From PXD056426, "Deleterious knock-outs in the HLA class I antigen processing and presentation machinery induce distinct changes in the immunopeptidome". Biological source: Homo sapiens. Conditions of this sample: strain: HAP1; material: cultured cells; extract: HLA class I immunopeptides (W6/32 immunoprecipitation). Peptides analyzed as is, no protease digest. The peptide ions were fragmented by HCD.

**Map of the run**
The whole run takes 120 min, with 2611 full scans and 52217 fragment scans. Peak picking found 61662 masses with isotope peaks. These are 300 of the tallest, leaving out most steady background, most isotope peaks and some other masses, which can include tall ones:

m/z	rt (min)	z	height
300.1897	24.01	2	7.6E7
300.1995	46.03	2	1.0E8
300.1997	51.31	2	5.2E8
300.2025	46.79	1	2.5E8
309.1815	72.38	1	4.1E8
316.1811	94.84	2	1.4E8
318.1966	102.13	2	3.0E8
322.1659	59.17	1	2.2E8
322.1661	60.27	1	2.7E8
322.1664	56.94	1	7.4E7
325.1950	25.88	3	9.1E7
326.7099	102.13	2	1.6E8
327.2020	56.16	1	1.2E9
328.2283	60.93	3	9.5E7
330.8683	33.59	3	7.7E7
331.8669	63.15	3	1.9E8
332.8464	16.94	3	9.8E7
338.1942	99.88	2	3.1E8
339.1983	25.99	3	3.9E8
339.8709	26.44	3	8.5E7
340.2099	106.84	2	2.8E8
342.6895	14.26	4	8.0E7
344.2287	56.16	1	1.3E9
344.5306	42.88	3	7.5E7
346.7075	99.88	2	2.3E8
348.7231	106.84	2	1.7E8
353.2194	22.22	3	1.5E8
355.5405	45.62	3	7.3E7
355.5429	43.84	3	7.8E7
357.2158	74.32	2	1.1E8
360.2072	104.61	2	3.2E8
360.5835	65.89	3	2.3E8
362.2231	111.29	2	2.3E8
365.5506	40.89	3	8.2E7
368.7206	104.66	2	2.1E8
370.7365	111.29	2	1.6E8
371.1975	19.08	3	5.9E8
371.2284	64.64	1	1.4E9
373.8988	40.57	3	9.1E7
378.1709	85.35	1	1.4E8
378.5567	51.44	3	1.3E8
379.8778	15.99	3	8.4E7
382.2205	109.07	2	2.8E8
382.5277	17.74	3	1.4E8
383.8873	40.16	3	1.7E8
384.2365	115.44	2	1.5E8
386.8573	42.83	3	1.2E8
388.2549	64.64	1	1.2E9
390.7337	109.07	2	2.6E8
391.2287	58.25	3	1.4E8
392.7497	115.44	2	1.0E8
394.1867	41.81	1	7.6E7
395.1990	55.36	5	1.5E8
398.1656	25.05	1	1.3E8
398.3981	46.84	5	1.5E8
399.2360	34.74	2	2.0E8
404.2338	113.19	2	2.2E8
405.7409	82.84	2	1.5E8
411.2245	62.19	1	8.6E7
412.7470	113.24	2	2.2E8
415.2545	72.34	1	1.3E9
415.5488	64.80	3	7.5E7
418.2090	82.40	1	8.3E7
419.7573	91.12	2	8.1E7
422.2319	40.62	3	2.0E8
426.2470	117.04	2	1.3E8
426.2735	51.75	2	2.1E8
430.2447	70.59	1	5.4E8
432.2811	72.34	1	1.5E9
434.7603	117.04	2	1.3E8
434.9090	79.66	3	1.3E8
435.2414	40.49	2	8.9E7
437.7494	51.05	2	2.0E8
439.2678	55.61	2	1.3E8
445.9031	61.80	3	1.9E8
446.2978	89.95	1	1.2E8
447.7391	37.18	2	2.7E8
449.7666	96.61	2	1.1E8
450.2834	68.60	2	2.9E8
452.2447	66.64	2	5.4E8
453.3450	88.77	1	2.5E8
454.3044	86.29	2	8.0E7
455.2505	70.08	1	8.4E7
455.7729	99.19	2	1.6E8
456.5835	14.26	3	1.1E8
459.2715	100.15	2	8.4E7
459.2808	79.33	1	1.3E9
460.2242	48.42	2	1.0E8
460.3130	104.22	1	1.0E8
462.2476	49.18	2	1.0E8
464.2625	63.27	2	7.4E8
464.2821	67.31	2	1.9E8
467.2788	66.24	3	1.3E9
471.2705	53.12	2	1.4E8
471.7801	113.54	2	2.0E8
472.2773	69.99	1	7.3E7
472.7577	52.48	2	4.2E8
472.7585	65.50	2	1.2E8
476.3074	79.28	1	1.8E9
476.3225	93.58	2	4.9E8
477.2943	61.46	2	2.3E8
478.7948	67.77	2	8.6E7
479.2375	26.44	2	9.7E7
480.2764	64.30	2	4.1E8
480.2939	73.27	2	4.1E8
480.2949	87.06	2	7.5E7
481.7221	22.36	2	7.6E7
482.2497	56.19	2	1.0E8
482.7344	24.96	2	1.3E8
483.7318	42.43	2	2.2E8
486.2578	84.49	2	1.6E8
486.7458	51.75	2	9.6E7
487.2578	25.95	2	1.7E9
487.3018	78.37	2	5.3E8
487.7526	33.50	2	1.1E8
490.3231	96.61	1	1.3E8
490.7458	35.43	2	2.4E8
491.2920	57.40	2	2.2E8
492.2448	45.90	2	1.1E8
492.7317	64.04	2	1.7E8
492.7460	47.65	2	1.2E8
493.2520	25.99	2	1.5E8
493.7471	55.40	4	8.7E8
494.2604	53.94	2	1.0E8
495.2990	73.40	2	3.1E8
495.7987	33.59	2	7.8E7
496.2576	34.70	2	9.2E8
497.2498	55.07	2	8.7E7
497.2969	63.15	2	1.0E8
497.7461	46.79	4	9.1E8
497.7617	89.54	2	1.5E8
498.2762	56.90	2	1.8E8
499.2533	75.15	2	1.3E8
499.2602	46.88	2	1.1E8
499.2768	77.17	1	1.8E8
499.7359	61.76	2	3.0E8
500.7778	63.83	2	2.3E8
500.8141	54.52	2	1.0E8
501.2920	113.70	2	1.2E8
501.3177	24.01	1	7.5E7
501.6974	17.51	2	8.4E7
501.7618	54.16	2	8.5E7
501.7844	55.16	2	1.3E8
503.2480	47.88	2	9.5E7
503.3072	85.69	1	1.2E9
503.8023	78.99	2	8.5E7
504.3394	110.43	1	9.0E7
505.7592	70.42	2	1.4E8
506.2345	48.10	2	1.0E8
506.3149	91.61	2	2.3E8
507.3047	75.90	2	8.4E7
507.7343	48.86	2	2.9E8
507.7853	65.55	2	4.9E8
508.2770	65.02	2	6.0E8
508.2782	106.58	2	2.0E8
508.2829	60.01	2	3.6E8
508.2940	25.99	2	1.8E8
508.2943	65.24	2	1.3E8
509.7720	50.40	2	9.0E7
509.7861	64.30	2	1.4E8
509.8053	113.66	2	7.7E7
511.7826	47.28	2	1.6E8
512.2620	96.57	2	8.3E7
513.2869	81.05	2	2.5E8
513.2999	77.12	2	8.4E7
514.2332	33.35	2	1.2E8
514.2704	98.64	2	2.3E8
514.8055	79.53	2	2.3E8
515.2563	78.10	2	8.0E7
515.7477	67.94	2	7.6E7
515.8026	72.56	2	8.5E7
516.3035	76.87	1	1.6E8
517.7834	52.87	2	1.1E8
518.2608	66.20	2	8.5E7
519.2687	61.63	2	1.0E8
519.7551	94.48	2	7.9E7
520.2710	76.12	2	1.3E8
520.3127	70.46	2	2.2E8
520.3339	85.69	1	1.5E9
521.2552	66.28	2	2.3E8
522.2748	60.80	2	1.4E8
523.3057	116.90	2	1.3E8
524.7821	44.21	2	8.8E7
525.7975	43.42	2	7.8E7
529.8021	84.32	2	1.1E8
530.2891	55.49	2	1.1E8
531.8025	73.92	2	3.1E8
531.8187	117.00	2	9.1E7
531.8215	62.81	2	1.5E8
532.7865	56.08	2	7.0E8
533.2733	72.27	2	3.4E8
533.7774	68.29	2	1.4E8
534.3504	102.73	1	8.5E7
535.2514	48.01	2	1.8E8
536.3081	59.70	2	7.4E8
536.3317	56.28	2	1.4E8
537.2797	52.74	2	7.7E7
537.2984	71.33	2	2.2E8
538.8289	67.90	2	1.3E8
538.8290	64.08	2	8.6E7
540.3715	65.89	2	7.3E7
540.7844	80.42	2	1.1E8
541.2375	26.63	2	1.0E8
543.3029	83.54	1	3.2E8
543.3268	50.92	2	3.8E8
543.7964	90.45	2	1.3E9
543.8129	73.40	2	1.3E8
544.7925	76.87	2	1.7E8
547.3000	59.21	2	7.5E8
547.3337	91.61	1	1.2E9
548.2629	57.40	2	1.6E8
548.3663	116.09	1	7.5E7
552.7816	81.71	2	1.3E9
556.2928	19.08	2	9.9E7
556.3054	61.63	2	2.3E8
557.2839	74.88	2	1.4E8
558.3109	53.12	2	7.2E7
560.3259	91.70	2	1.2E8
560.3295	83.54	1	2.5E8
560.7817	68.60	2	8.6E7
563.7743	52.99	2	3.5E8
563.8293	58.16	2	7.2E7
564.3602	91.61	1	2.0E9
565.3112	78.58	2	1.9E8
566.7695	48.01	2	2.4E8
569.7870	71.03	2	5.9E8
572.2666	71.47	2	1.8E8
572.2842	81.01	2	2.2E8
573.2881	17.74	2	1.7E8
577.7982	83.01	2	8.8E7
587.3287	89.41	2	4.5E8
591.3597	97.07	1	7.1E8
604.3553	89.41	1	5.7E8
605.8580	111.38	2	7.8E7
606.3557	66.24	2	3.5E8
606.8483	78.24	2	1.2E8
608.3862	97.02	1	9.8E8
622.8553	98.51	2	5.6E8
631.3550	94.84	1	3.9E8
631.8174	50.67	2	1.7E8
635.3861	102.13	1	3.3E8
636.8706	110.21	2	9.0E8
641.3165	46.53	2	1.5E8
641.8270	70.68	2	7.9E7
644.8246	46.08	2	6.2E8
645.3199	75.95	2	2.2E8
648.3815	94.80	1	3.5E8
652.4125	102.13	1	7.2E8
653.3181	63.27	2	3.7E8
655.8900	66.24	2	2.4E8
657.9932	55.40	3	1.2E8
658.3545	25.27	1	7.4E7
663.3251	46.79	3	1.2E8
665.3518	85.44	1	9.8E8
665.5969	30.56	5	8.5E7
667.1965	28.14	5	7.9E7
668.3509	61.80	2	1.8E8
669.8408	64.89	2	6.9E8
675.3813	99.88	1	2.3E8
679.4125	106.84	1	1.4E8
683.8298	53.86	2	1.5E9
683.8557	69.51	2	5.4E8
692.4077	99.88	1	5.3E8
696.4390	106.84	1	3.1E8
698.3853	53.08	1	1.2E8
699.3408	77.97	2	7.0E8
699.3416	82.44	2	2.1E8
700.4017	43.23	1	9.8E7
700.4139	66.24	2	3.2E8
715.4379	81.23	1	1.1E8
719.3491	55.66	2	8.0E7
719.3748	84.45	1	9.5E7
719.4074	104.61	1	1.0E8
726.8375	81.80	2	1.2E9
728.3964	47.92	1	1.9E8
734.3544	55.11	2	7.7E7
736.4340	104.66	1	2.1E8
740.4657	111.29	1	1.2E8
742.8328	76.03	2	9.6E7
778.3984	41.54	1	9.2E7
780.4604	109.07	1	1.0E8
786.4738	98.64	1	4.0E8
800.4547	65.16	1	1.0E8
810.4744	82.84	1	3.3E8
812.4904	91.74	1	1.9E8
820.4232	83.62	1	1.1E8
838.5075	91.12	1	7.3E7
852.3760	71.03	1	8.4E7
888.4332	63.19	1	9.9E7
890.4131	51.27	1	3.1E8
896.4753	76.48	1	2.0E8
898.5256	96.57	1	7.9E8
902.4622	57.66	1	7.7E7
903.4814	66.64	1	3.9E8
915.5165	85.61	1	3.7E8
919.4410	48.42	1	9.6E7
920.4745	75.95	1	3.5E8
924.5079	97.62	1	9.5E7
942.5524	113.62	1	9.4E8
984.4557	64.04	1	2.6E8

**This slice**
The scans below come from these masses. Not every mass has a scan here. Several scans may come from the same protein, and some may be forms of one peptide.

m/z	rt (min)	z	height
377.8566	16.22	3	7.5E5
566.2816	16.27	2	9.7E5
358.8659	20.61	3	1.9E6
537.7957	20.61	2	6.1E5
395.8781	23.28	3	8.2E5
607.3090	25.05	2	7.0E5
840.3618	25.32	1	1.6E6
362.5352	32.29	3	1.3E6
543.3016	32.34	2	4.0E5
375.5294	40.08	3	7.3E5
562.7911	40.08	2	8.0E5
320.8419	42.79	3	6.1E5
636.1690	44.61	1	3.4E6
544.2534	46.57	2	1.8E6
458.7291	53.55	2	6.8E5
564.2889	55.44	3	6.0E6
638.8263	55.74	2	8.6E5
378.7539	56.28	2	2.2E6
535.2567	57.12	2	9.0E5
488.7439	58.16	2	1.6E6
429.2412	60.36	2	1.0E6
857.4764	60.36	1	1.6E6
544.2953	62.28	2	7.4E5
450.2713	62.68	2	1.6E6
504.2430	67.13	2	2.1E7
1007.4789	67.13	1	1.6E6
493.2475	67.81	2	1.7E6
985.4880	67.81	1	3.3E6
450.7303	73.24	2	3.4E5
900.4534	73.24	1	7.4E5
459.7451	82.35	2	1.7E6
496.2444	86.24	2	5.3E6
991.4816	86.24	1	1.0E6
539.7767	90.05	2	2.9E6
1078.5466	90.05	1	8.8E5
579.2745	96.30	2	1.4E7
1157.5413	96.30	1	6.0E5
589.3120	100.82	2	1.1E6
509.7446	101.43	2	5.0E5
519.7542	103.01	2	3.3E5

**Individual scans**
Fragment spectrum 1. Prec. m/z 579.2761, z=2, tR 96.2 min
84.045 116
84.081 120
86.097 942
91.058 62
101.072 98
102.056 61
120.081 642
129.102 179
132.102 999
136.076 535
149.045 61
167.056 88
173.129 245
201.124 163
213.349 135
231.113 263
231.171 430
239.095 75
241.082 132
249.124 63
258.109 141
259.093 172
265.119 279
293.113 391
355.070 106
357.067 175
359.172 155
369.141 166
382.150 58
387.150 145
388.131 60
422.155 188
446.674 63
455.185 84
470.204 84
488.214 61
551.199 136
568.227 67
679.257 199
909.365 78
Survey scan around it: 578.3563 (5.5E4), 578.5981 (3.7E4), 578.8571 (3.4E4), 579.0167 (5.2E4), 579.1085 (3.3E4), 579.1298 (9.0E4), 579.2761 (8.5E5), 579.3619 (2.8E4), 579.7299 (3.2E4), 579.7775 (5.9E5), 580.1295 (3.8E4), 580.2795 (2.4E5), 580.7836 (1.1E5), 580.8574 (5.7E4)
Proposed peptide: YEEEQFTVL
Estimated confidence: confident
Lower-ranked matches: none
Source protein: Ribosomal biogenesis protein LAS1L (LAS1L, Q9Y4W2)
Fragment ions: 132.102 y1, 86.097 imm(L/I), 120.081 imm(F), 136.076 imm(Y), 231.171 y2, 293.113 b2, 265.119 a2, 231.113 internal FT-H2O, 173.129 internal TV-CO, 679.257 b5, 422.155 b3, 259.093 internal EE, 369.141 internal EEQ-H2O, 201.124 internal TV, 387.150 internal EEQ, 258.109 internal EQ, 551.199 b4, 241.082 internal EE-H2O, 84.045 imm(E-H2O), 101.072 imm(Q), 909.365 b7-H2O, 249.124 internal FT, 102.056 imm(E)

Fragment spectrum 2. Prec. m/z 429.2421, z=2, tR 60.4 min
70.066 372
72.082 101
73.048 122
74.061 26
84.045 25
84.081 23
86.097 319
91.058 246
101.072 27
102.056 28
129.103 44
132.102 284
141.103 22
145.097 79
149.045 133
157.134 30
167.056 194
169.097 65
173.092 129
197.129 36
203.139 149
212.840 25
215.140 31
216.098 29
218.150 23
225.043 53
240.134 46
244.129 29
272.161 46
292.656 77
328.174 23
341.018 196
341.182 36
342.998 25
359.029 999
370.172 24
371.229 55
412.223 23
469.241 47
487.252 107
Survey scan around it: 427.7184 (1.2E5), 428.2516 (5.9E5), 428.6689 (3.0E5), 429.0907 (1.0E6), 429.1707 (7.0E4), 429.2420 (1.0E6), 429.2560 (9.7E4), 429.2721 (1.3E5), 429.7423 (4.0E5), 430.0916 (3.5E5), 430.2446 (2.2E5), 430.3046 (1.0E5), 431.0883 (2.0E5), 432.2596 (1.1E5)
Proposed peptide: TAVSQPAAL
Estimated confidence: confident
Lower-ranked matches: none
Source protein: Cell division cycle and apoptosis regulator protein 1 (CCAR1, Q8IX12)
Fragment ions: 70.066 imm(P), 86.097 imm(L/I), 132.102 y1, 203.139 y2, 173.092 b2, 487.252 b5, 72.082 imm(V), 145.097 a2, 169.097 internal PA, 371.229 y4, 469.241 b5-H2O, 240.134 internal PAA, 272.161 b3, 341.182 b4-H2O, 216.098 internal SQ, 101.072 imm(Q), 74.061 a1, 84.045 imm(Q-NH3), 412.223 internal VSQP, 141.103 internal PA-CO

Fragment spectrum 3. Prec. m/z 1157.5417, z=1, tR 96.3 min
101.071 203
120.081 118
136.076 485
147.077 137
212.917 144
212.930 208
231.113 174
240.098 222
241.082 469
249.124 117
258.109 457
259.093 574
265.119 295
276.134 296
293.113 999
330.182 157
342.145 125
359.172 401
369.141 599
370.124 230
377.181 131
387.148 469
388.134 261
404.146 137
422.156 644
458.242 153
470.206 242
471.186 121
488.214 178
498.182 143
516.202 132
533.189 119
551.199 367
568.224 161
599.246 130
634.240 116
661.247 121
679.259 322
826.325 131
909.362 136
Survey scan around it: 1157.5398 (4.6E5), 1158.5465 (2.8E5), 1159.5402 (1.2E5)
Same neutral mass as scan 1, in a different charge state and at about the same time. Shared peaks include that scan's b2, b3, b4 and b5.
Proposed peptide: YEEEQFTVL
Estimated confidence: confident
Lower-ranked matches: none
Source protein: Ribosomal biogenesis protein LAS1L (LAS1L, Q9Y4W2)
Fragment ions: 293.113 b2, 422.156 b3, 369.141 internal EEQ-H2O, 136.076 imm(Y), 387.148 internal EEQ, 359.172 internal QFT-H2O, 551.199 b4, 679.259 b5, 265.119 a2, 388.134 internal EEE, 370.124 internal EEE-H2O, 101.071 imm(Q), 909.362 b7-H2O, 826.325 b6, 377.181 internal QFT, 661.247 b5-H2O, 533.189 b4-H2O, 120.081 imm(F)

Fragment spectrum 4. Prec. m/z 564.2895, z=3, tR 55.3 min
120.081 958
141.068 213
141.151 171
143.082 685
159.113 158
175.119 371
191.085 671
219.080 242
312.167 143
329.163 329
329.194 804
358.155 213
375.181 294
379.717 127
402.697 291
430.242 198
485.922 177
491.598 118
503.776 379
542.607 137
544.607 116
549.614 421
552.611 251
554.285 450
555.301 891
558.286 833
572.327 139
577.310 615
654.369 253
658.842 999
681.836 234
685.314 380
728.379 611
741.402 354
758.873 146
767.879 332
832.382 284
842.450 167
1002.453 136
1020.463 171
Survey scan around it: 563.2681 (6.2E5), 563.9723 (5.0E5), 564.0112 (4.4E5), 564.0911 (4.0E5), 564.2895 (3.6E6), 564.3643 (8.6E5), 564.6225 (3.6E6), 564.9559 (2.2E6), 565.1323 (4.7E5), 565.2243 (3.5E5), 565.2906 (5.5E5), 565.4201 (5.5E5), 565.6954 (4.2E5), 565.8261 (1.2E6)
Proposed peptide: unknown

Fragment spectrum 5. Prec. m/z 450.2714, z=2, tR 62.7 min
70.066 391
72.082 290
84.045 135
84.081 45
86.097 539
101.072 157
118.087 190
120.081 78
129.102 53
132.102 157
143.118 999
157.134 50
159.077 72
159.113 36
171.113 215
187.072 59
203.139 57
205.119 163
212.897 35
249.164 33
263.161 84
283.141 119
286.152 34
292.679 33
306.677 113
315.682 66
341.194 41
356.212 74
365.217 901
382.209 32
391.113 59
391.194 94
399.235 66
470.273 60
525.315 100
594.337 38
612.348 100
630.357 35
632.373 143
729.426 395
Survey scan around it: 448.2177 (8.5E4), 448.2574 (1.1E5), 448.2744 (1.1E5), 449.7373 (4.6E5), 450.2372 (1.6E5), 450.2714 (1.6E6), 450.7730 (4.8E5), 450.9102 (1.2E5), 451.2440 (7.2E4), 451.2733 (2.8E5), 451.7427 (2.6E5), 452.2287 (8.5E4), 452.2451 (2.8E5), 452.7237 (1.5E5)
Proposed peptide: GLPSRIASV
Estimated confidence: probable
Lower-ranked matches: none
Source protein: Choline/ethanolamine transporter FLVCR1 (FLVCR1, Q9Y5Y0)
Fragment ions: 143.118 a2, 365.217 y7++, 86.097 imm(L/I), 729.426 y7, 70.066 imm(P), 72.082 imm(V), 171.113 b2, 118.087 y1, 205.119 y2, 632.373 y6, 525.315 internal PSRIA, 612.348 internal PSRIAS, 356.212 y7-H2O++, 159.077 internal AS, 341.194 internal PSR

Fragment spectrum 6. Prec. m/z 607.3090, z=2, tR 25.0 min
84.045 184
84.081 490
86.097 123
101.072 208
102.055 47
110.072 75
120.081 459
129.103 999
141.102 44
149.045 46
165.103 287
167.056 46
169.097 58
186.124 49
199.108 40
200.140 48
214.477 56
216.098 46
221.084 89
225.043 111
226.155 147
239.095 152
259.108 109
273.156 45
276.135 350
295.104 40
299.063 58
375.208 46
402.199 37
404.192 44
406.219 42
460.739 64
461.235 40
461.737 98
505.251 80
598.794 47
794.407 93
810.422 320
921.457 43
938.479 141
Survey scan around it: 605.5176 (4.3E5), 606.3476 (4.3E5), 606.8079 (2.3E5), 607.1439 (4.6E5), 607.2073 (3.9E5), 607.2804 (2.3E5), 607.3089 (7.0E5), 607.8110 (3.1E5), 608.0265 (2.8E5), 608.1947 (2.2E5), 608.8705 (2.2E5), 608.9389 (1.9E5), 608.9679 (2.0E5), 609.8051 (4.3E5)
Proposed peptide: FQQPRHQSSV
Estimated confidence: confident
Lower-ranked matches: none
Source protein: Coiled-coil domain-containing protein 126 (CCDC126, Q96EE4)
Fragment ions: 120.081 imm(F), 276.135 b2, 810.422 y7, 101.072 imm(Q), 84.045 imm(Q-NH3), 938.479 y8, 259.108 b2-NH3, 461.737 b7++, 794.407 b6, 505.251 b8++, 110.072 imm(H), 460.739 y8-H2O++, 598.794 prec-NH3++, 404.192 b3, 921.457 y8-NH3, 461.235 y8-NH3++, 402.199 y4-H2O

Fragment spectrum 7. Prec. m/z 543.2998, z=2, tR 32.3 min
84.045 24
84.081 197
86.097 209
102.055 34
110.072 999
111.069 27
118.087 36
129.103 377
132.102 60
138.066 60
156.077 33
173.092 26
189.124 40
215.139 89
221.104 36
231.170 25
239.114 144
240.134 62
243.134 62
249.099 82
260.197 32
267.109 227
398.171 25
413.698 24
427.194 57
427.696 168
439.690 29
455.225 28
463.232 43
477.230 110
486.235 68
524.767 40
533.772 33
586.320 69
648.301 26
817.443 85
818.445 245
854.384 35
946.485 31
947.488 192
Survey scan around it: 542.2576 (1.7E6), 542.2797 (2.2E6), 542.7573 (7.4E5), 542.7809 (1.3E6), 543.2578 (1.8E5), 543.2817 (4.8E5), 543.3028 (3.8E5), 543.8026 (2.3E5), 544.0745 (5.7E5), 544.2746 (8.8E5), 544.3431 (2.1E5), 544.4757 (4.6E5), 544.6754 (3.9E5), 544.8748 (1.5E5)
Proposed peptide: LEEKPGGDKL
Estimated confidence: probable
Lower-ranked matches: none
Source protein: Denticleless protein homolog (DTL, Q9NZJ0)
Fragment ions: 86.097 imm(L/I), 84.081 imm(K-NH3), 215.139 a2, 586.320 y6, 243.134 b2, 132.102 y1, 102.055 imm(E), 260.197 y2, 413.698 b8++, 84.045 imm(E-H2O)

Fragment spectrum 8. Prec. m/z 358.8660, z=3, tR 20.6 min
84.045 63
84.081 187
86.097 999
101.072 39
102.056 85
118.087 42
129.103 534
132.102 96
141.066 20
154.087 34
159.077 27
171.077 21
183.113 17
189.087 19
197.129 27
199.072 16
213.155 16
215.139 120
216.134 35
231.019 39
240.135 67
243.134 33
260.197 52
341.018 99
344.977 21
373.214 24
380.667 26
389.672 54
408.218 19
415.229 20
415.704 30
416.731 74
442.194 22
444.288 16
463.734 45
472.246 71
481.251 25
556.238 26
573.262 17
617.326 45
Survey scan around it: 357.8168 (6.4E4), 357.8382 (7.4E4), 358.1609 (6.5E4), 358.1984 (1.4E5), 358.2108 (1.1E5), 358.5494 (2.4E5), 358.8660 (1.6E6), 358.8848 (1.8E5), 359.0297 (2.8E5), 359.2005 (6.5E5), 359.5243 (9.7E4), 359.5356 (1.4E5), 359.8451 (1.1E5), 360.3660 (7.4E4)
Proposed peptide: LESKDNQKL
Estimated confidence: confident
Lower-ranked matches: none
Source protein: Sin3 histone deacetylase corepressor complex component SDS3 (SUDS3, Q9H7L9)
Fragment ions: 86.097 imm(L/I), 84.081 imm(K-NH3), 215.139 a2, 132.102 y1, 102.056 imm(E), 416.731 y7++, 472.246 b8++, 84.045 imm(E-H2O), 260.197 y2, 463.734 b8-NH3++, 617.326 y5, 101.072 imm(Q), 216.134 internal SK, 243.134 b2, 481.251 y8++, 373.214 y6++, 408.218 y7-NH3++

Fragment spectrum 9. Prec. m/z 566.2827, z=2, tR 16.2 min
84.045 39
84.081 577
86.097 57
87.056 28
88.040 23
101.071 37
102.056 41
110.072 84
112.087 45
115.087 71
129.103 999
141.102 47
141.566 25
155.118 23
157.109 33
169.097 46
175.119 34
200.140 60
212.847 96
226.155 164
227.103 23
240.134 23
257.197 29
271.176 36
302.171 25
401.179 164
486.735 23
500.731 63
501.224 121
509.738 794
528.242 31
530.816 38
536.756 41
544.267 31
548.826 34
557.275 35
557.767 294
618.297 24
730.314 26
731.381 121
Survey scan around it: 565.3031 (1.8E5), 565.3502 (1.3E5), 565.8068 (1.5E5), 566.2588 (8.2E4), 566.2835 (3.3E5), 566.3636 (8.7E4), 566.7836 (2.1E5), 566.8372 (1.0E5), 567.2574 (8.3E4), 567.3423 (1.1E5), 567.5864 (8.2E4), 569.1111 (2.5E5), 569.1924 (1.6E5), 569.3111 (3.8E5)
Proposed peptide: REDNNTNRL
Estimated confidence: probable
Lower-ranked matches: none
Source protein: Guanine nucleotide-binding protein G(olf) subunit alpha (GNAL, P38405)
Fragment ions: 557.767 prec-NH3++, 401.179 b3, 731.381 y6, 500.731 b8++, 86.097 imm(L/I), 112.087 imm(R-NH3), 102.056 imm(E), 84.045 imm(E-H2O), 271.176 y2-NH3, 557.275 prec-H2O++, 87.056 imm(N), 730.314 b6, 88.040 imm(D)

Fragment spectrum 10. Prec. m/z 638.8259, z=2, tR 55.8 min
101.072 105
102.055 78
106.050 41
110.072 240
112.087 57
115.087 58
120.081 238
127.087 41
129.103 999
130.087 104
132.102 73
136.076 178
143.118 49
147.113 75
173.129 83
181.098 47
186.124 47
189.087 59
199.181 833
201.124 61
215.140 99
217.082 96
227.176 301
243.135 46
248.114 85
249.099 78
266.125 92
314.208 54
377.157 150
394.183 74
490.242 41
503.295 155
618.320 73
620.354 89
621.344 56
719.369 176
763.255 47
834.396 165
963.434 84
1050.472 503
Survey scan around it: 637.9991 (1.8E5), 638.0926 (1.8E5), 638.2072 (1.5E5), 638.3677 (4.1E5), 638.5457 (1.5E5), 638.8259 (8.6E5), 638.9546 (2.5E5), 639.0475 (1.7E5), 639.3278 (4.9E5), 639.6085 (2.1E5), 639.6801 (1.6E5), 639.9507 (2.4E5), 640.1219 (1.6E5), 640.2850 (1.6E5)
Proposed peptide: LLSEDTDSQRL
Estimated confidence: confident
Lower-ranked matches: none
Source protein: Transcription factor E2F1 (E2F1, Q01094)
Fragment ions: 199.181 a2, 1050.472 y9, 227.176 b2, 719.369 y6, 834.396 y7, 503.295 y4, 101.072 imm(Q), 217.082 internal SE, 963.434 y8, 173.129 internal LS-CO, 102.055 imm(E), 132.102 y1, 618.320 y5, 201.124 internal LS, 189.087 internal SE-CO, 112.087 imm(R-NH3), 314.208 b3

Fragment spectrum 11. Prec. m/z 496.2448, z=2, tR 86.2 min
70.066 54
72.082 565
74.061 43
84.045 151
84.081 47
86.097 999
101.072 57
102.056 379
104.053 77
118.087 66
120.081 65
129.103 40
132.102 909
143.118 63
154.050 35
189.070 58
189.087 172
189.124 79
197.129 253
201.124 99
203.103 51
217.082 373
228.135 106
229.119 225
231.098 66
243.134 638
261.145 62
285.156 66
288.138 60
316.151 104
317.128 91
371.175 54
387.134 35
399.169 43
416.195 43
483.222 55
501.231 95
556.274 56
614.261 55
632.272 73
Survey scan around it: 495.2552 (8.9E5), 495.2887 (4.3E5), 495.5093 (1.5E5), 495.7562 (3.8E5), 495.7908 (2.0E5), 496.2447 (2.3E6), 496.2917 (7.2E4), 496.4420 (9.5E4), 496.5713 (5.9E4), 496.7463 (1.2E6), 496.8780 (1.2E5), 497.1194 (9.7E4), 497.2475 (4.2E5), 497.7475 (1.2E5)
Proposed peptide: SEVQGMVEL
Estimated confidence: confident
Lower-ranked matches: none
Source protein: Ubiquitin-like modifier-activating enzyme 1 (UBA1, P22314)
Fragment ions: 86.097 imm(L/I), 132.102 y1, 243.134 y2-H2O, 72.082 imm(V), 102.056 imm(E), 217.082 b2, 229.119 internal EV, 189.087 a2, 84.045 imm(E-H2O), 228.135 internal VQ, 316.151 b3, 201.124 internal EV-CO, 501.231 b5, 317.128 internal QGM, 104.053 imm(M), 632.272 b6, 285.156 internal VQG, 261.145 y2, 288.138 internal GMV, 189.070 internal GM, 101.072 imm(Q), 483.222 b5-H2O, 614.261 b6-H2O, 416.195 internal VQGM

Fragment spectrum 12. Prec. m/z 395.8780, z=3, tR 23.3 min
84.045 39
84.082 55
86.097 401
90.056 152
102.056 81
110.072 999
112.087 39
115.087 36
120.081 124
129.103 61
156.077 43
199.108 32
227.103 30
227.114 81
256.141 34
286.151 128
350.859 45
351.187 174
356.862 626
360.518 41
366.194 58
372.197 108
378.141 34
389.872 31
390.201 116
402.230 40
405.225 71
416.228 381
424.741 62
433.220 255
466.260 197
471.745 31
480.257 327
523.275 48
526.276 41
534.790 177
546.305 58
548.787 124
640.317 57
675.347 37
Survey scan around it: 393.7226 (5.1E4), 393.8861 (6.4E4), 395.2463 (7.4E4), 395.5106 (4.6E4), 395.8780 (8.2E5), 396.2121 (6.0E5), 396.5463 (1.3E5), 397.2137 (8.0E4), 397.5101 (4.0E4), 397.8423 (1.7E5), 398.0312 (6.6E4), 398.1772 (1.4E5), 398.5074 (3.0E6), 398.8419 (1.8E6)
Proposed peptide: REFIERQHA
Estimated confidence: confident
Lower-ranked matches: none
Source protein: NADH dehydrogenase [ubiquinone] 1 beta subcomplex subunit 10 (NDUFB10, O96000)
Fragment ions: 110.072 imm(H), 86.097 imm(L/I), 416.228 b6++, 480.257 b7++, 433.220 b3, 90.056 y1, 286.151 b2, 548.787 b8++, 120.081 imm(F), 390.201 prec-NH3+++, 227.114 y2, 102.056 imm(E), 405.225 a3, 546.305 b4, 640.317 y5, 84.045 imm(E-H2O), 112.087 imm(R-NH3), 675.347 b5, 256.141 y4++, 471.745 b7-NH3++, 389.872 prec-H2O+++

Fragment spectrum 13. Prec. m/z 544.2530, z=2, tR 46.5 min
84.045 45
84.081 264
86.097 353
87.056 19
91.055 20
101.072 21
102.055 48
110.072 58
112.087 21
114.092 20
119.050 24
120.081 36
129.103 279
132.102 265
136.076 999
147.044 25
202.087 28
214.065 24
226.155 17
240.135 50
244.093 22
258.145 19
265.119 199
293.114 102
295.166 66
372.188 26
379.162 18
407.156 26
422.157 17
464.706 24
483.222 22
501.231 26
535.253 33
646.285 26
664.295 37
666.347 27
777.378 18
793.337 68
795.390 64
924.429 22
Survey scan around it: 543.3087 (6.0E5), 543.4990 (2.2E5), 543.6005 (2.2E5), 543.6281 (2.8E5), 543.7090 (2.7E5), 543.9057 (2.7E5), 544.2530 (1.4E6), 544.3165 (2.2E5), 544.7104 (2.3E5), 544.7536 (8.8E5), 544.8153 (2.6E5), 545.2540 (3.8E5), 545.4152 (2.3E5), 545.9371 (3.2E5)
Proposed peptide: YEEKGGEYL
Estimated confidence: confident
Lower-ranked matches: none
Source protein: Actin-related protein 5 (ACTR5, Q9H9F9)
Fragment ions: 136.076 imm(Y), 86.097 imm(L/I), 132.102 y1, 84.081 imm(K-NH3), 265.119 a2, 293.114 b2, 793.337 b7, 295.166 y2, 795.390 y7, 240.135 internal EK-H2O, 102.055 imm(E), 84.045 imm(E-H2O), 664.295 b6, 666.347 y6, 646.285 b6-H2O, 407.156 internal GGEY, 372.188 internal EKGG, 924.429 y8, 244.093 internal GGE, 114.092 y1-H2O, 258.145 internal EK, 777.378 y7-H2O, 422.157 b3

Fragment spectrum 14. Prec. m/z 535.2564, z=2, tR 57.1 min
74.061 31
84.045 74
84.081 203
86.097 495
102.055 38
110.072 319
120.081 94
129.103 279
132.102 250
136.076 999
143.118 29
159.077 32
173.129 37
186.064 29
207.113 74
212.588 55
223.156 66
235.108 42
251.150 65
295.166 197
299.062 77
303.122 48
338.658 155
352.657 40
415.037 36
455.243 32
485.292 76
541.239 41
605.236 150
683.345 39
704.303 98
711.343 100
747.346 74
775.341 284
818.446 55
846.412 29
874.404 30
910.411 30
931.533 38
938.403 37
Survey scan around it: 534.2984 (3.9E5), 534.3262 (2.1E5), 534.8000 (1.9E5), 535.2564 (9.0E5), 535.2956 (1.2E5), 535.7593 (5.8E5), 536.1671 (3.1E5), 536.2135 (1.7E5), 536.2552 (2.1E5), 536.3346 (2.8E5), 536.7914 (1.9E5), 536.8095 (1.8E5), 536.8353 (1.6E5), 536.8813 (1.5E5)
Proposed peptide: REGM(ox)DVAYL
Estimated confidence: confident
Lower-ranked matches: none
Source protein: Kelch repeat and BTB domain-containing protein 6 (KBTBD6, Q86V97) (or a close relative)
Fragment ions: 136.076 imm(Y), 86.097 imm(L/I), 775.341 b7, 132.102 y1, 295.166 y2, 605.236 b5, 711.343 b7-CH4SO, 704.303 b6, 84.045 imm(E-H2O), 747.346 a7, 207.113 internal AY-CO, 303.122 b5++, 235.108 internal AY, 541.239 b5-CH4SO, 352.657 b6++, 102.055 imm(E), 938.403 b8, 910.411 a8, 874.404 b8-CH4SO

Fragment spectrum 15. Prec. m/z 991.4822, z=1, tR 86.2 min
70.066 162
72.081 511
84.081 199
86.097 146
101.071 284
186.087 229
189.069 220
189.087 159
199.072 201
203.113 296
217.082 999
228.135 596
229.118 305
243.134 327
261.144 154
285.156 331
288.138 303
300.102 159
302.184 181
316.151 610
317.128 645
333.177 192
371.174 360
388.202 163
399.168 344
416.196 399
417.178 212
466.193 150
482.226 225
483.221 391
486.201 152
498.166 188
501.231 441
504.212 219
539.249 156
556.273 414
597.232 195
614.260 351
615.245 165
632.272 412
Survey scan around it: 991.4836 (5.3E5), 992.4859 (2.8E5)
The same neutral mass as scan 11, at another charge and at about the same time. The peaks in common include that scan's b2, b3, b5, b6 and y2.
Proposed peptide: SEVQGMVEL
Estimated confidence: confident
Lower-ranked matches: none
Source protein: Ubiquitin-like modifier-activating enzyme 1 (UBA1, P22314)
Fragment ions: 217.082 b2, 317.128 internal QGM, 316.151 b3, 72.081 imm(V), 501.231 b5, 632.272 b6, 416.196 internal VQGM, 483.221 b5-H2O, 614.260 b6-H2O, 285.156 internal VQG, 243.134 y2-H2O, 288.138 internal GMV, 101.071 imm(Q), 417.178 internal GMVE, 615.245 b6-NH3, 189.087 a2, 261.144 y2, 86.097 imm(L/I)

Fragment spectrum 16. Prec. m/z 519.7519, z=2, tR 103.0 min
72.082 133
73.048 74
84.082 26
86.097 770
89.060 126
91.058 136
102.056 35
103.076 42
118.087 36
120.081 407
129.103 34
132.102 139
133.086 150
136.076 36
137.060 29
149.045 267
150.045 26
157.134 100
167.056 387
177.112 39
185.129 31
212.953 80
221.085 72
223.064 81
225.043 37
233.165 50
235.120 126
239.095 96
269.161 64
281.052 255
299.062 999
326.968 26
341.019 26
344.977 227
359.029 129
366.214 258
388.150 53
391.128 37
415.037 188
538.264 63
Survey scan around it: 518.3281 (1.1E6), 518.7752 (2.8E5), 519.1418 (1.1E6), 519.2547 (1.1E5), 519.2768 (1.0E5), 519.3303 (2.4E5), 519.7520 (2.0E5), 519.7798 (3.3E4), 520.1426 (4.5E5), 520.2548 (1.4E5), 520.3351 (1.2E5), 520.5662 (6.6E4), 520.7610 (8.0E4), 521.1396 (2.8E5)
Proposed peptide: (pyro)-QEFLGDPHL
Estimated confidence: confident
Lower-ranked matches: none
Source protein: Gamma-tubulin complex component 4 (TUBGCP4, Q9UGJ1)
Fragment ions: 86.097 imm(L/I), 120.081 imm(F), 366.214 y3, 132.102 y1, 269.161 y2, 538.264 y5, 388.150 b3, 102.056 imm(E)

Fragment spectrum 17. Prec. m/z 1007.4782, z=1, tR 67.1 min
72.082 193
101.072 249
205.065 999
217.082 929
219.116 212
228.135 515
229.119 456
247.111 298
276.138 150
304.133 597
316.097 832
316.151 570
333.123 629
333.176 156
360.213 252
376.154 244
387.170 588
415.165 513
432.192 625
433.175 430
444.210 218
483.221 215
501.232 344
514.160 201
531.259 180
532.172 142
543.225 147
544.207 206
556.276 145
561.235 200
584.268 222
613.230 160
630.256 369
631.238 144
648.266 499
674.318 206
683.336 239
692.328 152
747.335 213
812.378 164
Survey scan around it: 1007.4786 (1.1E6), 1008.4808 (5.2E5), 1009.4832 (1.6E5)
Relative to scan 11, the neutral mass is about 16.00 Da heavier. The peaks in common include scan 11's b2, b3 and b5. Moved by the same mass: scan 11's b6 to 648.266.
Proposed peptide: SEVQGM(ox)VEL
Estimated confidence: confident
Lower-ranked matches: none
Source protein: Ubiquitin-like modifier-activating enzyme 1 (UBA1, P22314)
Fragment ions: 217.082 b2, 333.123 internal QGM(ox), 432.192 internal VQGM(ox), 304.133 internal GM(ox)V, 316.151 b3, 648.266 b6, 433.175 internal GM(ox)VE, 630.256 b6-H2O, 501.232 b5, 360.213 y3, 101.072 imm(Q), 376.154 internal M(ox)VE, 683.336 b7-CH4SO, 584.268 b6-CH4SO, 444.210 b4, 483.221 b5-H2O, 747.335 b7, 674.318 y6-H2O, 72.082 imm(V), 812.378 b8-CH4SO, 692.328 y6, 631.238 b6-NH3

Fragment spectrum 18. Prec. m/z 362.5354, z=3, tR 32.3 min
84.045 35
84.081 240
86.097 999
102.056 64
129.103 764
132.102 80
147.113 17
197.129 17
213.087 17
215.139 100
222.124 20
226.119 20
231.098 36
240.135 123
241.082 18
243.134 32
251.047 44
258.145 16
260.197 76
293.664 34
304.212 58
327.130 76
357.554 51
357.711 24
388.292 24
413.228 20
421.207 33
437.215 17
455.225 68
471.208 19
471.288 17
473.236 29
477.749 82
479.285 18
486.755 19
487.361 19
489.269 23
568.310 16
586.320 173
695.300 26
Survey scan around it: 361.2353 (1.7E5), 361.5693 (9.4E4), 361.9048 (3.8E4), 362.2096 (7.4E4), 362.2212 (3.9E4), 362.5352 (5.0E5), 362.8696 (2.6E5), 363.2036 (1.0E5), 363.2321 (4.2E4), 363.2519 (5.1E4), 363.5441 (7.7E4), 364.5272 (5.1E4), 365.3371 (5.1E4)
The same neutral mass as scan 7, at another charge and at about the same time. Shared peaks include scan 7's b2, y1, y2 and y6.
Proposed peptide: LEEKPGGDKL
Estimated confidence: confident
Lower-ranked matches: none
Source protein: Denticleless protein homolog (DTL, Q9NZJ0)
Fragment ions: 86.097 imm(L/I), 84.081 imm(K-NH3), 586.320 y6, 240.135 internal EK-H2O, 215.139 a2, 477.749 b9++, 132.102 y1, 260.197 y2, 327.130 internal PGGD, 455.225 internal PGGDK, 102.056 imm(E), 84.045 imm(E-H2O), 293.664 y6++, 243.134 b2, 357.711 y7++, 489.269 y5, 413.228 y8-H2O++, 486.755 y9++, 258.145 internal EK, 568.310 y6-H2O

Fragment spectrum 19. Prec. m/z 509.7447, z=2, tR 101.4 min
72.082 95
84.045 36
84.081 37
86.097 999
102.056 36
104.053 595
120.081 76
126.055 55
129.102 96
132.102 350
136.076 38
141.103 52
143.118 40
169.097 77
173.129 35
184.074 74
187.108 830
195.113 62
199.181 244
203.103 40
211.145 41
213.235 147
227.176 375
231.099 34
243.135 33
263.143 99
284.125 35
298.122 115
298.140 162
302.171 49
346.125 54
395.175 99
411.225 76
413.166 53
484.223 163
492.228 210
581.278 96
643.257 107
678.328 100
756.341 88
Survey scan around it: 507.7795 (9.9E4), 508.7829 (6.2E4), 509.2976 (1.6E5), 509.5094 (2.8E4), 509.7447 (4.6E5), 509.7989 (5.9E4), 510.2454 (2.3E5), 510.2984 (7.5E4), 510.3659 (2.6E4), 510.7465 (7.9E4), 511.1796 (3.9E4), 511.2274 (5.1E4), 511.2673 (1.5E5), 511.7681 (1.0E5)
Proposed peptide: TEDPAELML
Estimated confidence: confident
Lower-ranked matches: none
Source protein: Ribosomal biogenesis protein LAS1L (LAS1L, Q9Y4W2)
Fragment ions: 86.097 imm(L/I), 104.053 imm(M), 132.102 y1, 298.140 internal PAE, 643.257 b6, 263.143 y2, 756.341 b7, 411.225 internal PAEL, 346.125 b3, 413.166 internal EDPA, 203.103 a2, 102.056 imm(E), 84.045 imm(E-H2O), 284.125 internal DPA, 231.099 b2

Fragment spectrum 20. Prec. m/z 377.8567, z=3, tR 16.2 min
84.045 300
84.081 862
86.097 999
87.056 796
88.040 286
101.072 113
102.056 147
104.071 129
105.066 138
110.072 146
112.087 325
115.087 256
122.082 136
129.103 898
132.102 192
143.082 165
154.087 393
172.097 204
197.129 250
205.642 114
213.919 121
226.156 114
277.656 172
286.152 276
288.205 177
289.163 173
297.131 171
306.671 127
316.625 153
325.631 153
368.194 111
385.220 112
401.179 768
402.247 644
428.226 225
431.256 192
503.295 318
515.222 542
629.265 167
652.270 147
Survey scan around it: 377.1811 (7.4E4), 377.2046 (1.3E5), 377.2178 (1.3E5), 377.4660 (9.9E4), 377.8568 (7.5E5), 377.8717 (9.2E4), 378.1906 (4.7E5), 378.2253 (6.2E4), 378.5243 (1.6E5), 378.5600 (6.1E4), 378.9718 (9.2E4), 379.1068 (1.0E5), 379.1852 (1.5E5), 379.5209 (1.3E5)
Proposed peptide: REDNNTNRL
Estimated confidence: confident
Lower-ranked matches: none
Source protein: Guanine nucleotide-binding protein G(olf) subunit alpha (GNAL, P38405)
Fragment ions: 86.097 imm(L/I), 87.056 imm(N), 401.179 b3, 402.247 y3, 515.222 b4, 112.087 imm(R-NH3), 503.295 y4, 84.045 imm(E-H2O), 88.040 imm(D), 286.152 b2, 132.102 y1, 288.205 y2, 629.265 b5, 102.056 imm(E), 385.220 y3-NH3

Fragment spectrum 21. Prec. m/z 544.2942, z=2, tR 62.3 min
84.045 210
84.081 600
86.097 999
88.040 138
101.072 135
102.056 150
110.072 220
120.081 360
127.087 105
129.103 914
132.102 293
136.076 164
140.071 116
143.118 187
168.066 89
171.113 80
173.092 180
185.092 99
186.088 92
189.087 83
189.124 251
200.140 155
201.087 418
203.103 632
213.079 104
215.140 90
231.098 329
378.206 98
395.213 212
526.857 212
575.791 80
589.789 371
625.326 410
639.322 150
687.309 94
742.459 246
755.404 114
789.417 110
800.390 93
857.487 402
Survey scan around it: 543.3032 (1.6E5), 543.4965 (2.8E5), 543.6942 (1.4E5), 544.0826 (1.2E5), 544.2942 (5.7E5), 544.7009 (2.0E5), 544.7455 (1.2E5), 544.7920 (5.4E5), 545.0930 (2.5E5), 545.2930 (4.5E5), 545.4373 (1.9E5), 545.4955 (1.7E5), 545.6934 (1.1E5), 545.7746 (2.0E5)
Proposed peptide: TEDGQRIVGL
Estimated confidence: confident
Lower-ranked matches: none
Source protein: Protein strawberry notch homolog 1 (SBNO1, A3KN83)
Fragment ions: 86.097 imm(L/I), 203.103 a2, 857.487 y8, 231.098 b2, 132.102 y1, 189.124 y2, 742.459 y7, 84.045 imm(E-H2O), 102.056 imm(E), 88.040 imm(D), 101.072 imm(Q), 687.309 b6, 800.390 b7, 171.113 y2-H2O

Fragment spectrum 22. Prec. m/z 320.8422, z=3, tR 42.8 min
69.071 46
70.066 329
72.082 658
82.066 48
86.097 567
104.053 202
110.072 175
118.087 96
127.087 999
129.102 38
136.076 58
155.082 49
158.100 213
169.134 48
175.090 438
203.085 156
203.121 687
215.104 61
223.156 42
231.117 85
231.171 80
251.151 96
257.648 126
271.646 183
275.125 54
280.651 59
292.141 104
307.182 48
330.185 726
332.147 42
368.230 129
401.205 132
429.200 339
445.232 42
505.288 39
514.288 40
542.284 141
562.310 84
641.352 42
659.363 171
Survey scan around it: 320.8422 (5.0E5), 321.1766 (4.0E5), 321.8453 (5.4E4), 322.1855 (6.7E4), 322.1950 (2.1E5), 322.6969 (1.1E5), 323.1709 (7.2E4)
Proposed peptide: AMVPGHHIV
Estimated confidence: confident
Lower-ranked matches: none
Source protein: N-alpha-acetyltransferase 38, NatC auxiliary subunit (NAA38, Q9BRA0)
Fragment ions: 127.087 internal PG-CO, 330.185 y6++, 203.121 internal MV-CO, 72.082 imm(V), 86.097 imm(L/I), 175.090 a2, 429.200 internal PGHH, 70.066 imm(P), 104.053 imm(M), 110.072 imm(H), 659.363 y6, 203.085 b2, 542.284 internal PGHHI, 368.230 y3, 292.141 internal PGH, 118.087 y1, 251.151 internal HI, 231.117 internal MV, 562.310 y5, 231.171 y2, 275.125 internal HH, 155.082 internal PG, 223.156 internal HI-CO, 445.232 internal GHHI, 332.147 internal GHH, 505.288 y4

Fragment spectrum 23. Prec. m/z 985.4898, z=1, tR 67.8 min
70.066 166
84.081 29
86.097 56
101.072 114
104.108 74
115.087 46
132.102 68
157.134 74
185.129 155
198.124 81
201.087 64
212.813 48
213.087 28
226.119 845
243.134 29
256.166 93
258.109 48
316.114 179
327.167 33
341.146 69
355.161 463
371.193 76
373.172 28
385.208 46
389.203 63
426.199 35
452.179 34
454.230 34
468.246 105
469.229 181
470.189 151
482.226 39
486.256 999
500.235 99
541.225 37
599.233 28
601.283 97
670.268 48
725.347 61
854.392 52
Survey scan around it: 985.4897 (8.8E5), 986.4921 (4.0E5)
Proposed peptide: ALAEDPQEL
Estimated confidence: confident
Lower-ranked matches: none
Source protein: Cell division cycle and apoptosis regulator protein 1 (CCAR1, Q8IX12)
Fragment ions: 486.256 y4, 226.119 internal PQ, 355.161 internal PQE, 469.229 y4-NH3, 316.114 internal AED, 70.066 imm(P), 185.129 b2, 470.189 internal EDPQ, 101.072 imm(Q), 468.246 y4-H2O, 500.235 b5, 601.283 y5, 256.166 b3, 198.124 internal PQ-CO, 371.193 y3-H2O, 157.134 a2, 341.146 internal DPQ, 132.102 y1, 201.087 internal AE, 389.203 y3, 725.347 b7, 86.097 imm(L/I), 854.392 b8, 258.109 internal QE, 385.208 b4, 482.226 b5-H2O, 243.134 y2-H2O, 213.087 internal DP

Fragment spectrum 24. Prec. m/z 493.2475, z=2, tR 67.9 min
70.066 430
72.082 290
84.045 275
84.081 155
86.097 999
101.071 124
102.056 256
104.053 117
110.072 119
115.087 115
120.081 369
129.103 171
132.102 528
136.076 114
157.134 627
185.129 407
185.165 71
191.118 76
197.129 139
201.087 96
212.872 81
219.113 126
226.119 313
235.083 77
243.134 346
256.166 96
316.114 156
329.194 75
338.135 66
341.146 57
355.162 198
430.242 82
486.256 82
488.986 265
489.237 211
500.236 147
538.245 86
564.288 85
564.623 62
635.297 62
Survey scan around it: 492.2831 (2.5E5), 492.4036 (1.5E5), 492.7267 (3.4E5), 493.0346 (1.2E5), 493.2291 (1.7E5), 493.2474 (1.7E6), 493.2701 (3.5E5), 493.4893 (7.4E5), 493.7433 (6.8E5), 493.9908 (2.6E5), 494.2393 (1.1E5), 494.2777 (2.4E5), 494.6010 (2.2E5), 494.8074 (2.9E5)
The same neutral mass as scan 23, at another charge and at about the same time. The peaks in common include that scan's b2, b3, b5, y1 and y4.
Proposed peptide: ALAEDPQEL
Estimated confidence: probable
Lower-ranked matches: none
Source protein: Cell division cycle and apoptosis regulator protein 1 (CCAR1, Q8IX12)
Fragment ions: 86.097 imm(L/I), 157.134 a2, 132.102 y1, 70.066 imm(P), 185.129 b2, 243.134 y2-H2O, 226.119 internal PQ, 84.045 imm(E-H2O), 102.056 imm(E), 355.162 internal PQE, 316.114 internal AED, 500.236 b5, 101.071 imm(Q), 256.166 b3, 201.087 internal AE, 486.256 y4, 341.146 internal DPQ

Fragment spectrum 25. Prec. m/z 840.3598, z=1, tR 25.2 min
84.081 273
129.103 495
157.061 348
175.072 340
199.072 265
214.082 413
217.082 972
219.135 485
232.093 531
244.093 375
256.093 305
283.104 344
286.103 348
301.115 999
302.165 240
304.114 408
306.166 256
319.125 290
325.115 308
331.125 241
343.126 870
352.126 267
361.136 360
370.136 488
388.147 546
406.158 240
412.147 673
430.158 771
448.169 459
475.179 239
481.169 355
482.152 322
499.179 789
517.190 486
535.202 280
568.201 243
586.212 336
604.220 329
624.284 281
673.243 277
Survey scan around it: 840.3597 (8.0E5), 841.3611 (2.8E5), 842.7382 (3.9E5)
Proposed peptide: SESGSSSSL
Estimated confidence: probable
Lower-ranked matches: none
Source protein: Kelch repeat and BTB domain-containing protein 6 (KBTBD6, Q86V97)
Fragment ions: 217.082 b2, 343.126 b4-H2O, 430.158 b5-H2O, 232.093 internal SGS, 517.190 b6-H2O, 219.135 y2, 448.169 b5, 214.082 internal SGS-H2O, 304.114 b3, 361.136 b4, 604.220 b7-H2O, 319.125 internal SGSS, 624.284 y7, 535.202 b6, 306.166 y3

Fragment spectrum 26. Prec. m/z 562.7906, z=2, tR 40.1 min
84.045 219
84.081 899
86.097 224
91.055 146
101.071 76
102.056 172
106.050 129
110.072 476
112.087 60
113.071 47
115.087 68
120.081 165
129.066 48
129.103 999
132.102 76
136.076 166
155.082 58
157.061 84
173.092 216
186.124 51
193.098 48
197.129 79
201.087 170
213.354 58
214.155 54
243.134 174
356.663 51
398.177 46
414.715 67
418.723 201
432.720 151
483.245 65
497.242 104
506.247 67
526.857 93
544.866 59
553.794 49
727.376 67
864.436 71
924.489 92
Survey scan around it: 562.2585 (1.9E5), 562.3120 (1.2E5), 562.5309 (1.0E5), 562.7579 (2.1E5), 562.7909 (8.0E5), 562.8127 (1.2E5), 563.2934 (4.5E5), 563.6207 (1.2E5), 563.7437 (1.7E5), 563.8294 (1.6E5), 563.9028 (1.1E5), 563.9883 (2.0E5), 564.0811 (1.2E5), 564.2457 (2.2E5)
Proposed peptide: AEAERLGHEL
Estimated confidence: probable
Lower-ranked matches: none
Source protein: Nuclear mitotic apparatus protein 1 (NUMA1, Q14980)
Fragment ions: 110.072 imm(H), 86.097 imm(L/I), 84.045 imm(E-H2O), 173.092 a2, 243.134 y2-H2O, 102.056 imm(E), 201.087 b2, 432.720 b8++, 497.242 b9++, 924.489 y8, 132.102 y1, 864.436 b8, 727.376 b7, 112.087 imm(R-NH3)

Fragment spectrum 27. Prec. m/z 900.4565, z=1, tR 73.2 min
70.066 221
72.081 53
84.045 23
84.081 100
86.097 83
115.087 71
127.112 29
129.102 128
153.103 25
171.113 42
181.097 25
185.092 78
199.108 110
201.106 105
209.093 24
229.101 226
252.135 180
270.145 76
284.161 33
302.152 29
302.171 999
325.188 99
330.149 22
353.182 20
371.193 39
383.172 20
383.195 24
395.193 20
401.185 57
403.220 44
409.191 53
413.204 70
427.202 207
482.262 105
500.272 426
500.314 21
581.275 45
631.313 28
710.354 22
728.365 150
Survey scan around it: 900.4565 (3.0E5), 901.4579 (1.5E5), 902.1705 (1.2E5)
Proposed peptide: ATPMPTPSV
Estimated confidence: confident
Lower-ranked matches: none
Source protein: Protein strawberry notch homolog 1 (SBNO1, A3KN83)
Fragment ions: 302.171 y3, 500.272 y5, 229.101 internal PM, 70.066 imm(P), 427.202 internal TPMP, 728.365 y7, 199.108 internal TP, 482.262 y5-H2O, 201.106 internal PM-CO, 185.092 internal PS, 270.145 b3, 401.185 b4, 72.081 imm(V), 581.275 b6-H2O, 403.220 y4, 171.113 internal TP-CO, 284.161 y3-H2O, 631.313 y6, 181.097 internal TP-H2O, 383.195 internal PTPS, 330.149 internal TPM, 710.354 y7-H2O, 383.172 b4-H2O

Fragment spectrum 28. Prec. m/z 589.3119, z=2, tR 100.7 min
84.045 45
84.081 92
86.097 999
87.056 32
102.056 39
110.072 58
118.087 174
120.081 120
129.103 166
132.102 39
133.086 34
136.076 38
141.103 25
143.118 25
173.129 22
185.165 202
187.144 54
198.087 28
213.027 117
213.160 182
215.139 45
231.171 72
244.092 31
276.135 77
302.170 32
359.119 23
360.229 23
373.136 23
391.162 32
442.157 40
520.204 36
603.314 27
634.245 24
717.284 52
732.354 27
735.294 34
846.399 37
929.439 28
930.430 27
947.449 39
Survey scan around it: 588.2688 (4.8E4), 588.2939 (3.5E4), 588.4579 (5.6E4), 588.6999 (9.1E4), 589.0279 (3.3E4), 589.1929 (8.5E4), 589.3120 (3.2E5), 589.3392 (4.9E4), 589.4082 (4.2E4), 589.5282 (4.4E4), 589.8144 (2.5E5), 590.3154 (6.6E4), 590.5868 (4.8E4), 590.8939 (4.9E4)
Proposed peptide: VLFQDENTLV
Estimated confidence: confident
Lower-ranked matches: none
Source protein: Denticleless protein homolog (DTL, Q9NZJ0)
Fragment ions: 86.097 imm(L/I), 185.165 a2, 213.160 b2, 118.087 y1, 120.081 imm(F), 276.135 internal FQ, 231.171 y2, 187.144 internal TL-CO, 215.139 internal TL, 84.045 imm(E-H2O), 947.449 b8, 102.056 imm(E), 846.399 b7, 520.204 internal FQDE, 87.056 imm(N), 391.162 internal FQD, 244.092 internal QD, 929.439 b8-H2O, 732.354 b6, 930.430 b8-NH3, 603.314 b5, 360.229 b3, 359.119 internal DEN, 373.136 internal QDE

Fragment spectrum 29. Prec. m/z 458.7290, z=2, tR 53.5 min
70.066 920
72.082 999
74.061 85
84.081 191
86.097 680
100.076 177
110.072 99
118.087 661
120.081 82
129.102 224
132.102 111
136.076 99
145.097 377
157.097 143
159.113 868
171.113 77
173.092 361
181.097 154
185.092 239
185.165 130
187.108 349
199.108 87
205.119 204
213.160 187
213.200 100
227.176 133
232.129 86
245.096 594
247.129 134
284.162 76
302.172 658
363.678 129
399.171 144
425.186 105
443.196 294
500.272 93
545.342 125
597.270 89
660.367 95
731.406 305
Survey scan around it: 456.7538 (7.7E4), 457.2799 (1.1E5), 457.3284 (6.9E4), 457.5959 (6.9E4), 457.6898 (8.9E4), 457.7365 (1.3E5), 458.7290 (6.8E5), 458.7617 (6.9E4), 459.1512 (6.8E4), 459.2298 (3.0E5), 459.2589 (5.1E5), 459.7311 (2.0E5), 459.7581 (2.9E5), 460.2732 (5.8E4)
Proposed peptide: ATPM(ox)PTPSV
Estimated confidence: confident
Lower-ranked matches: none
Source protein: Protein strawberry notch homolog 1 (SBNO1, A3KN83)
Fragment ions: 72.082 imm(V), 70.066 imm(P), 118.087 y1, 302.172 y3, 245.096 internal PM(ox), 145.097 a2, 173.092 b2, 187.108 y2-H2O, 443.196 internal TPM(ox)P, 185.092 internal PS, 205.119 y2, 100.076 y1-H2O, 181.097 internal TP-H2O, 399.171 b4-H2O, 157.097 internal PS-CO, 500.272 y5, 597.270 b6-H2O, 199.108 internal TP, 74.061 imm(T), 171.113 internal TP-CO, 284.162 y3-H2O

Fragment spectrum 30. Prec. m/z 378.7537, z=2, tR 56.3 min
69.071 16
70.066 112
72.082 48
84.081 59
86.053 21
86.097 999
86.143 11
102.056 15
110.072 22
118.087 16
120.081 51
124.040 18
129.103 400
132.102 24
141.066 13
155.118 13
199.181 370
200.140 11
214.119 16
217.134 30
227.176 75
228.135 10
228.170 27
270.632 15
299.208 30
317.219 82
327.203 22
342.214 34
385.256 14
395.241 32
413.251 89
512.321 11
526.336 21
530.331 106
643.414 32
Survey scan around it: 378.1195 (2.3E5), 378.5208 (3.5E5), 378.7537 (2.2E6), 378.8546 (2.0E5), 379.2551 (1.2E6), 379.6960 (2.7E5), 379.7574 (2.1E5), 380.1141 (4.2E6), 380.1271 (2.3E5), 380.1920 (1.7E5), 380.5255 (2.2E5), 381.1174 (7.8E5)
Proposed peptide: ILGGVKAV
Estimated confidence: probable
Lower-ranked matches: none
Source protein: Ubiquitin-like modifier-activating enzyme 1 (UBA1, P22314)
Fragment ions: 86.097 imm(L/I), 199.181 a2, 530.331 y6, 317.219 y3, 227.176 b2, 84.081 imm(K-NH3), 72.082 imm(V), 342.214 internal GGVK, 643.414 y7, 299.208 y3-H2O, 228.170 internal VK, 327.203 internal LGGV, 214.119 internal GGV, 118.087 y1, 200.140 internal KA, 228.135 internal LGG

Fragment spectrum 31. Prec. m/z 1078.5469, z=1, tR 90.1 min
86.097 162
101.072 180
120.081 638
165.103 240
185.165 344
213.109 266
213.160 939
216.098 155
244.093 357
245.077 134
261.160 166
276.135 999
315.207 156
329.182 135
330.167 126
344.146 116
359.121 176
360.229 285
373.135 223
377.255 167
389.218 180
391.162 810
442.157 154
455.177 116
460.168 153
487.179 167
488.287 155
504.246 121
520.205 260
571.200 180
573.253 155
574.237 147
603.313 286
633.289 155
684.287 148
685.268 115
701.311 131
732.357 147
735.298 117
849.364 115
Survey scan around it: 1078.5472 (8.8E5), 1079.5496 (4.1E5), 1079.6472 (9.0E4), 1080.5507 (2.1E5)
Compared with scan 28, the neutral mass is about 99.07 Da lighter. The peaks in common include scan 28's b2, b3, b5 and b6.
Proposed peptide: VLFQDENTL
Estimated confidence: confident
Lower-ranked matches: none
Source protein: Denticleless protein homolog (DTL, Q9NZJ0)
Fragment ions: 213.160 b2, 391.162 internal FQD, 120.081 imm(F), 185.165 a2, 603.313 b5, 360.229 b3, 520.205 internal FQDE, 373.135 internal QDE, 389.218 internal LFQ, 101.072 imm(Q), 359.121 internal DEN, 487.179 internal QDEN, 86.097 imm(L/I), 488.287 b4, 573.253 y5-H2O, 460.168 internal DENT, 732.357 b6, 574.237 y5-NH3, 329.182 y3-H2O, 701.311 y6-H2O, 504.246 internal LFQD, 849.364 y7-NH3

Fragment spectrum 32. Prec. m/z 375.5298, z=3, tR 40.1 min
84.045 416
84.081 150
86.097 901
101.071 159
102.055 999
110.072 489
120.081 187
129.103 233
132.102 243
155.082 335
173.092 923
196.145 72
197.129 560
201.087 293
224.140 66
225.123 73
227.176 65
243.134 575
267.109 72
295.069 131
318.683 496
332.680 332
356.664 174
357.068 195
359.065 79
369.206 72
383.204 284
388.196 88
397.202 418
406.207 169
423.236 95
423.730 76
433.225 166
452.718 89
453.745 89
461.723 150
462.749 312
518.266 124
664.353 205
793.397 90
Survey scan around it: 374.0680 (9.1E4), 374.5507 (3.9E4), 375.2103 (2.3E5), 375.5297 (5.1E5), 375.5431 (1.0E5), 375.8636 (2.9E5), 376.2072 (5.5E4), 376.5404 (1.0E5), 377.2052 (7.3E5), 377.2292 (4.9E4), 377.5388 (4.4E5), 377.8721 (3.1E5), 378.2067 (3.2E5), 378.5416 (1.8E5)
Proposed peptide: AEAERLGHEL
Estimated confidence: possible
Lower-ranked matches: none
Source protein: Nuclear mitotic apparatus protein 1 (NUMA1, Q14980), if the peptide is right
Fragment ions: 102.055 imm(E), 173.092 a2, 86.097 imm(L/I), 243.134 y2-H2O, 110.072 imm(H), 84.045 imm(E-H2O), 462.749 y8++, 201.087 b2, 132.102 y1, 518.266 y9-H2O++, 453.745 y8-H2O++

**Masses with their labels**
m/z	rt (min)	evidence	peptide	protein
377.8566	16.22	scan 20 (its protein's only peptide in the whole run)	REDNNTNRL	GNAL (rests on one peptide)
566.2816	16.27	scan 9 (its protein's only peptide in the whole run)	REDNNTNRL	GNAL (rests on one peptide)
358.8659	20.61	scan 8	LESKDNQKL	SUDS3
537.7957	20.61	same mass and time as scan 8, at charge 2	LESKDNQKL	SUDS3
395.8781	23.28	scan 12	REFIERQHA	NDUFB10
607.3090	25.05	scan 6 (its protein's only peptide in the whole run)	FQQPRHQSSV	CCDC126 (rests on one peptide)
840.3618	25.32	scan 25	SESGSSSSL	KBTBD6
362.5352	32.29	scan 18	LEEKPGGDKL	DTL
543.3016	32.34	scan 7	LEEKPGGDKL	DTL
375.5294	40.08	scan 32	AEAERLGHEL (uncertain)	NUMA1, if the peptide is right
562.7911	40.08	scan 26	AEAERLGHEL	NUMA1
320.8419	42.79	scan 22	AMVPGHHIV	NAA38
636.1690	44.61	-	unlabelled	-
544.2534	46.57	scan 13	YEEKGGEYL	ACTR5
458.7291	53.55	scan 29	ATPM(ox)PTPSV	SBNO1
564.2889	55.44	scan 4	unlabelled	-
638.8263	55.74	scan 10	LLSEDTDSQRL	E2F1
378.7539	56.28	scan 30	ILGGVKAV	UBA1
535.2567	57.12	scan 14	REGM(ox)DVAYL	KBTBD6 (or a close relative)
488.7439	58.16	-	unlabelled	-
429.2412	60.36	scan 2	TAVSQPAAL	CCAR1
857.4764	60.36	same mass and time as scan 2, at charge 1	TAVSQPAAL	CCAR1
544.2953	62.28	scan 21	TEDGQRIVGL	SBNO1
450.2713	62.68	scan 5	GLPSRIASV	FLVCR1
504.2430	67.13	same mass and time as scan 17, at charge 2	SEVQGM(ox)VEL	UBA1
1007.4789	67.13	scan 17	SEVQGM(ox)VEL	UBA1
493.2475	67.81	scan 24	ALAEDPQEL	CCAR1
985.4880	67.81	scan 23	ALAEDPQEL	CCAR1
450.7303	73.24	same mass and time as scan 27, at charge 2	ATPMPTPSV	SBNO1
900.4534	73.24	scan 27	ATPMPTPSV	SBNO1
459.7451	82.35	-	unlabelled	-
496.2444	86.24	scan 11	SEVQGMVEL	UBA1
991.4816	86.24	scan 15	SEVQGMVEL	UBA1
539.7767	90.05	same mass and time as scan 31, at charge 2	VLFQDENTL	DTL
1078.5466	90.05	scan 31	VLFQDENTL	DTL
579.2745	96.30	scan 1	YEEEQFTVL	LAS1L
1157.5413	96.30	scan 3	YEEEQFTVL	LAS1L
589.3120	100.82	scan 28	VLFQDENTLV	DTL
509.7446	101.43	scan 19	TEDPAELML	LAS1L
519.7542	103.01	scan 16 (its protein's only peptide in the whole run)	(pyro)-QEFLGDPHL	TUBGCP4 (rests on one peptide)

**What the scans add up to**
- Scans 1, 3 and 19: 2 peptides of Ribosomal biogenesis protein LAS1L (LAS1L, Q9Y4W2). These scans cover residues 276-284 and 659-667 of its 734 residues.
- Scans 2, 23 and 24: 2 peptides of Cell division cycle and apoptosis regulator protein 1 (CCAR1, Q8IX12). These scans cover residues 19-27 and 466-474 of its 1150 residues.
- Scans 7, 18, 28 and 31: 3 peptides of Denticleless protein homolog (DTL, Q9NZJ0). These scans cover residues 222-231 and 394-403 of its 730 residues.
- Scans 11, 15, 17 and 30: 2 peptides of Ubiquitin-like modifier-activating enzyme 1 (UBA1, P22314). These scans cover residues 92-99 and 251-259 of its 1058 residues.
- Scans 14 and 25: 2 peptides of Kelch repeat and BTB domain-containing protein 6 (KBTBD6, Q86V97). These scans cover residues 425-433 and 654-662 of its 674 residues. 1 of the peptides could also come from a close relative.
- Scans 21, 27 and 29: 2 peptides of Protein strawberry notch homolog 1 (SBNO1, A3KN83). These scans cover residues 34-42 and 1339-1348 of its 1393 residues.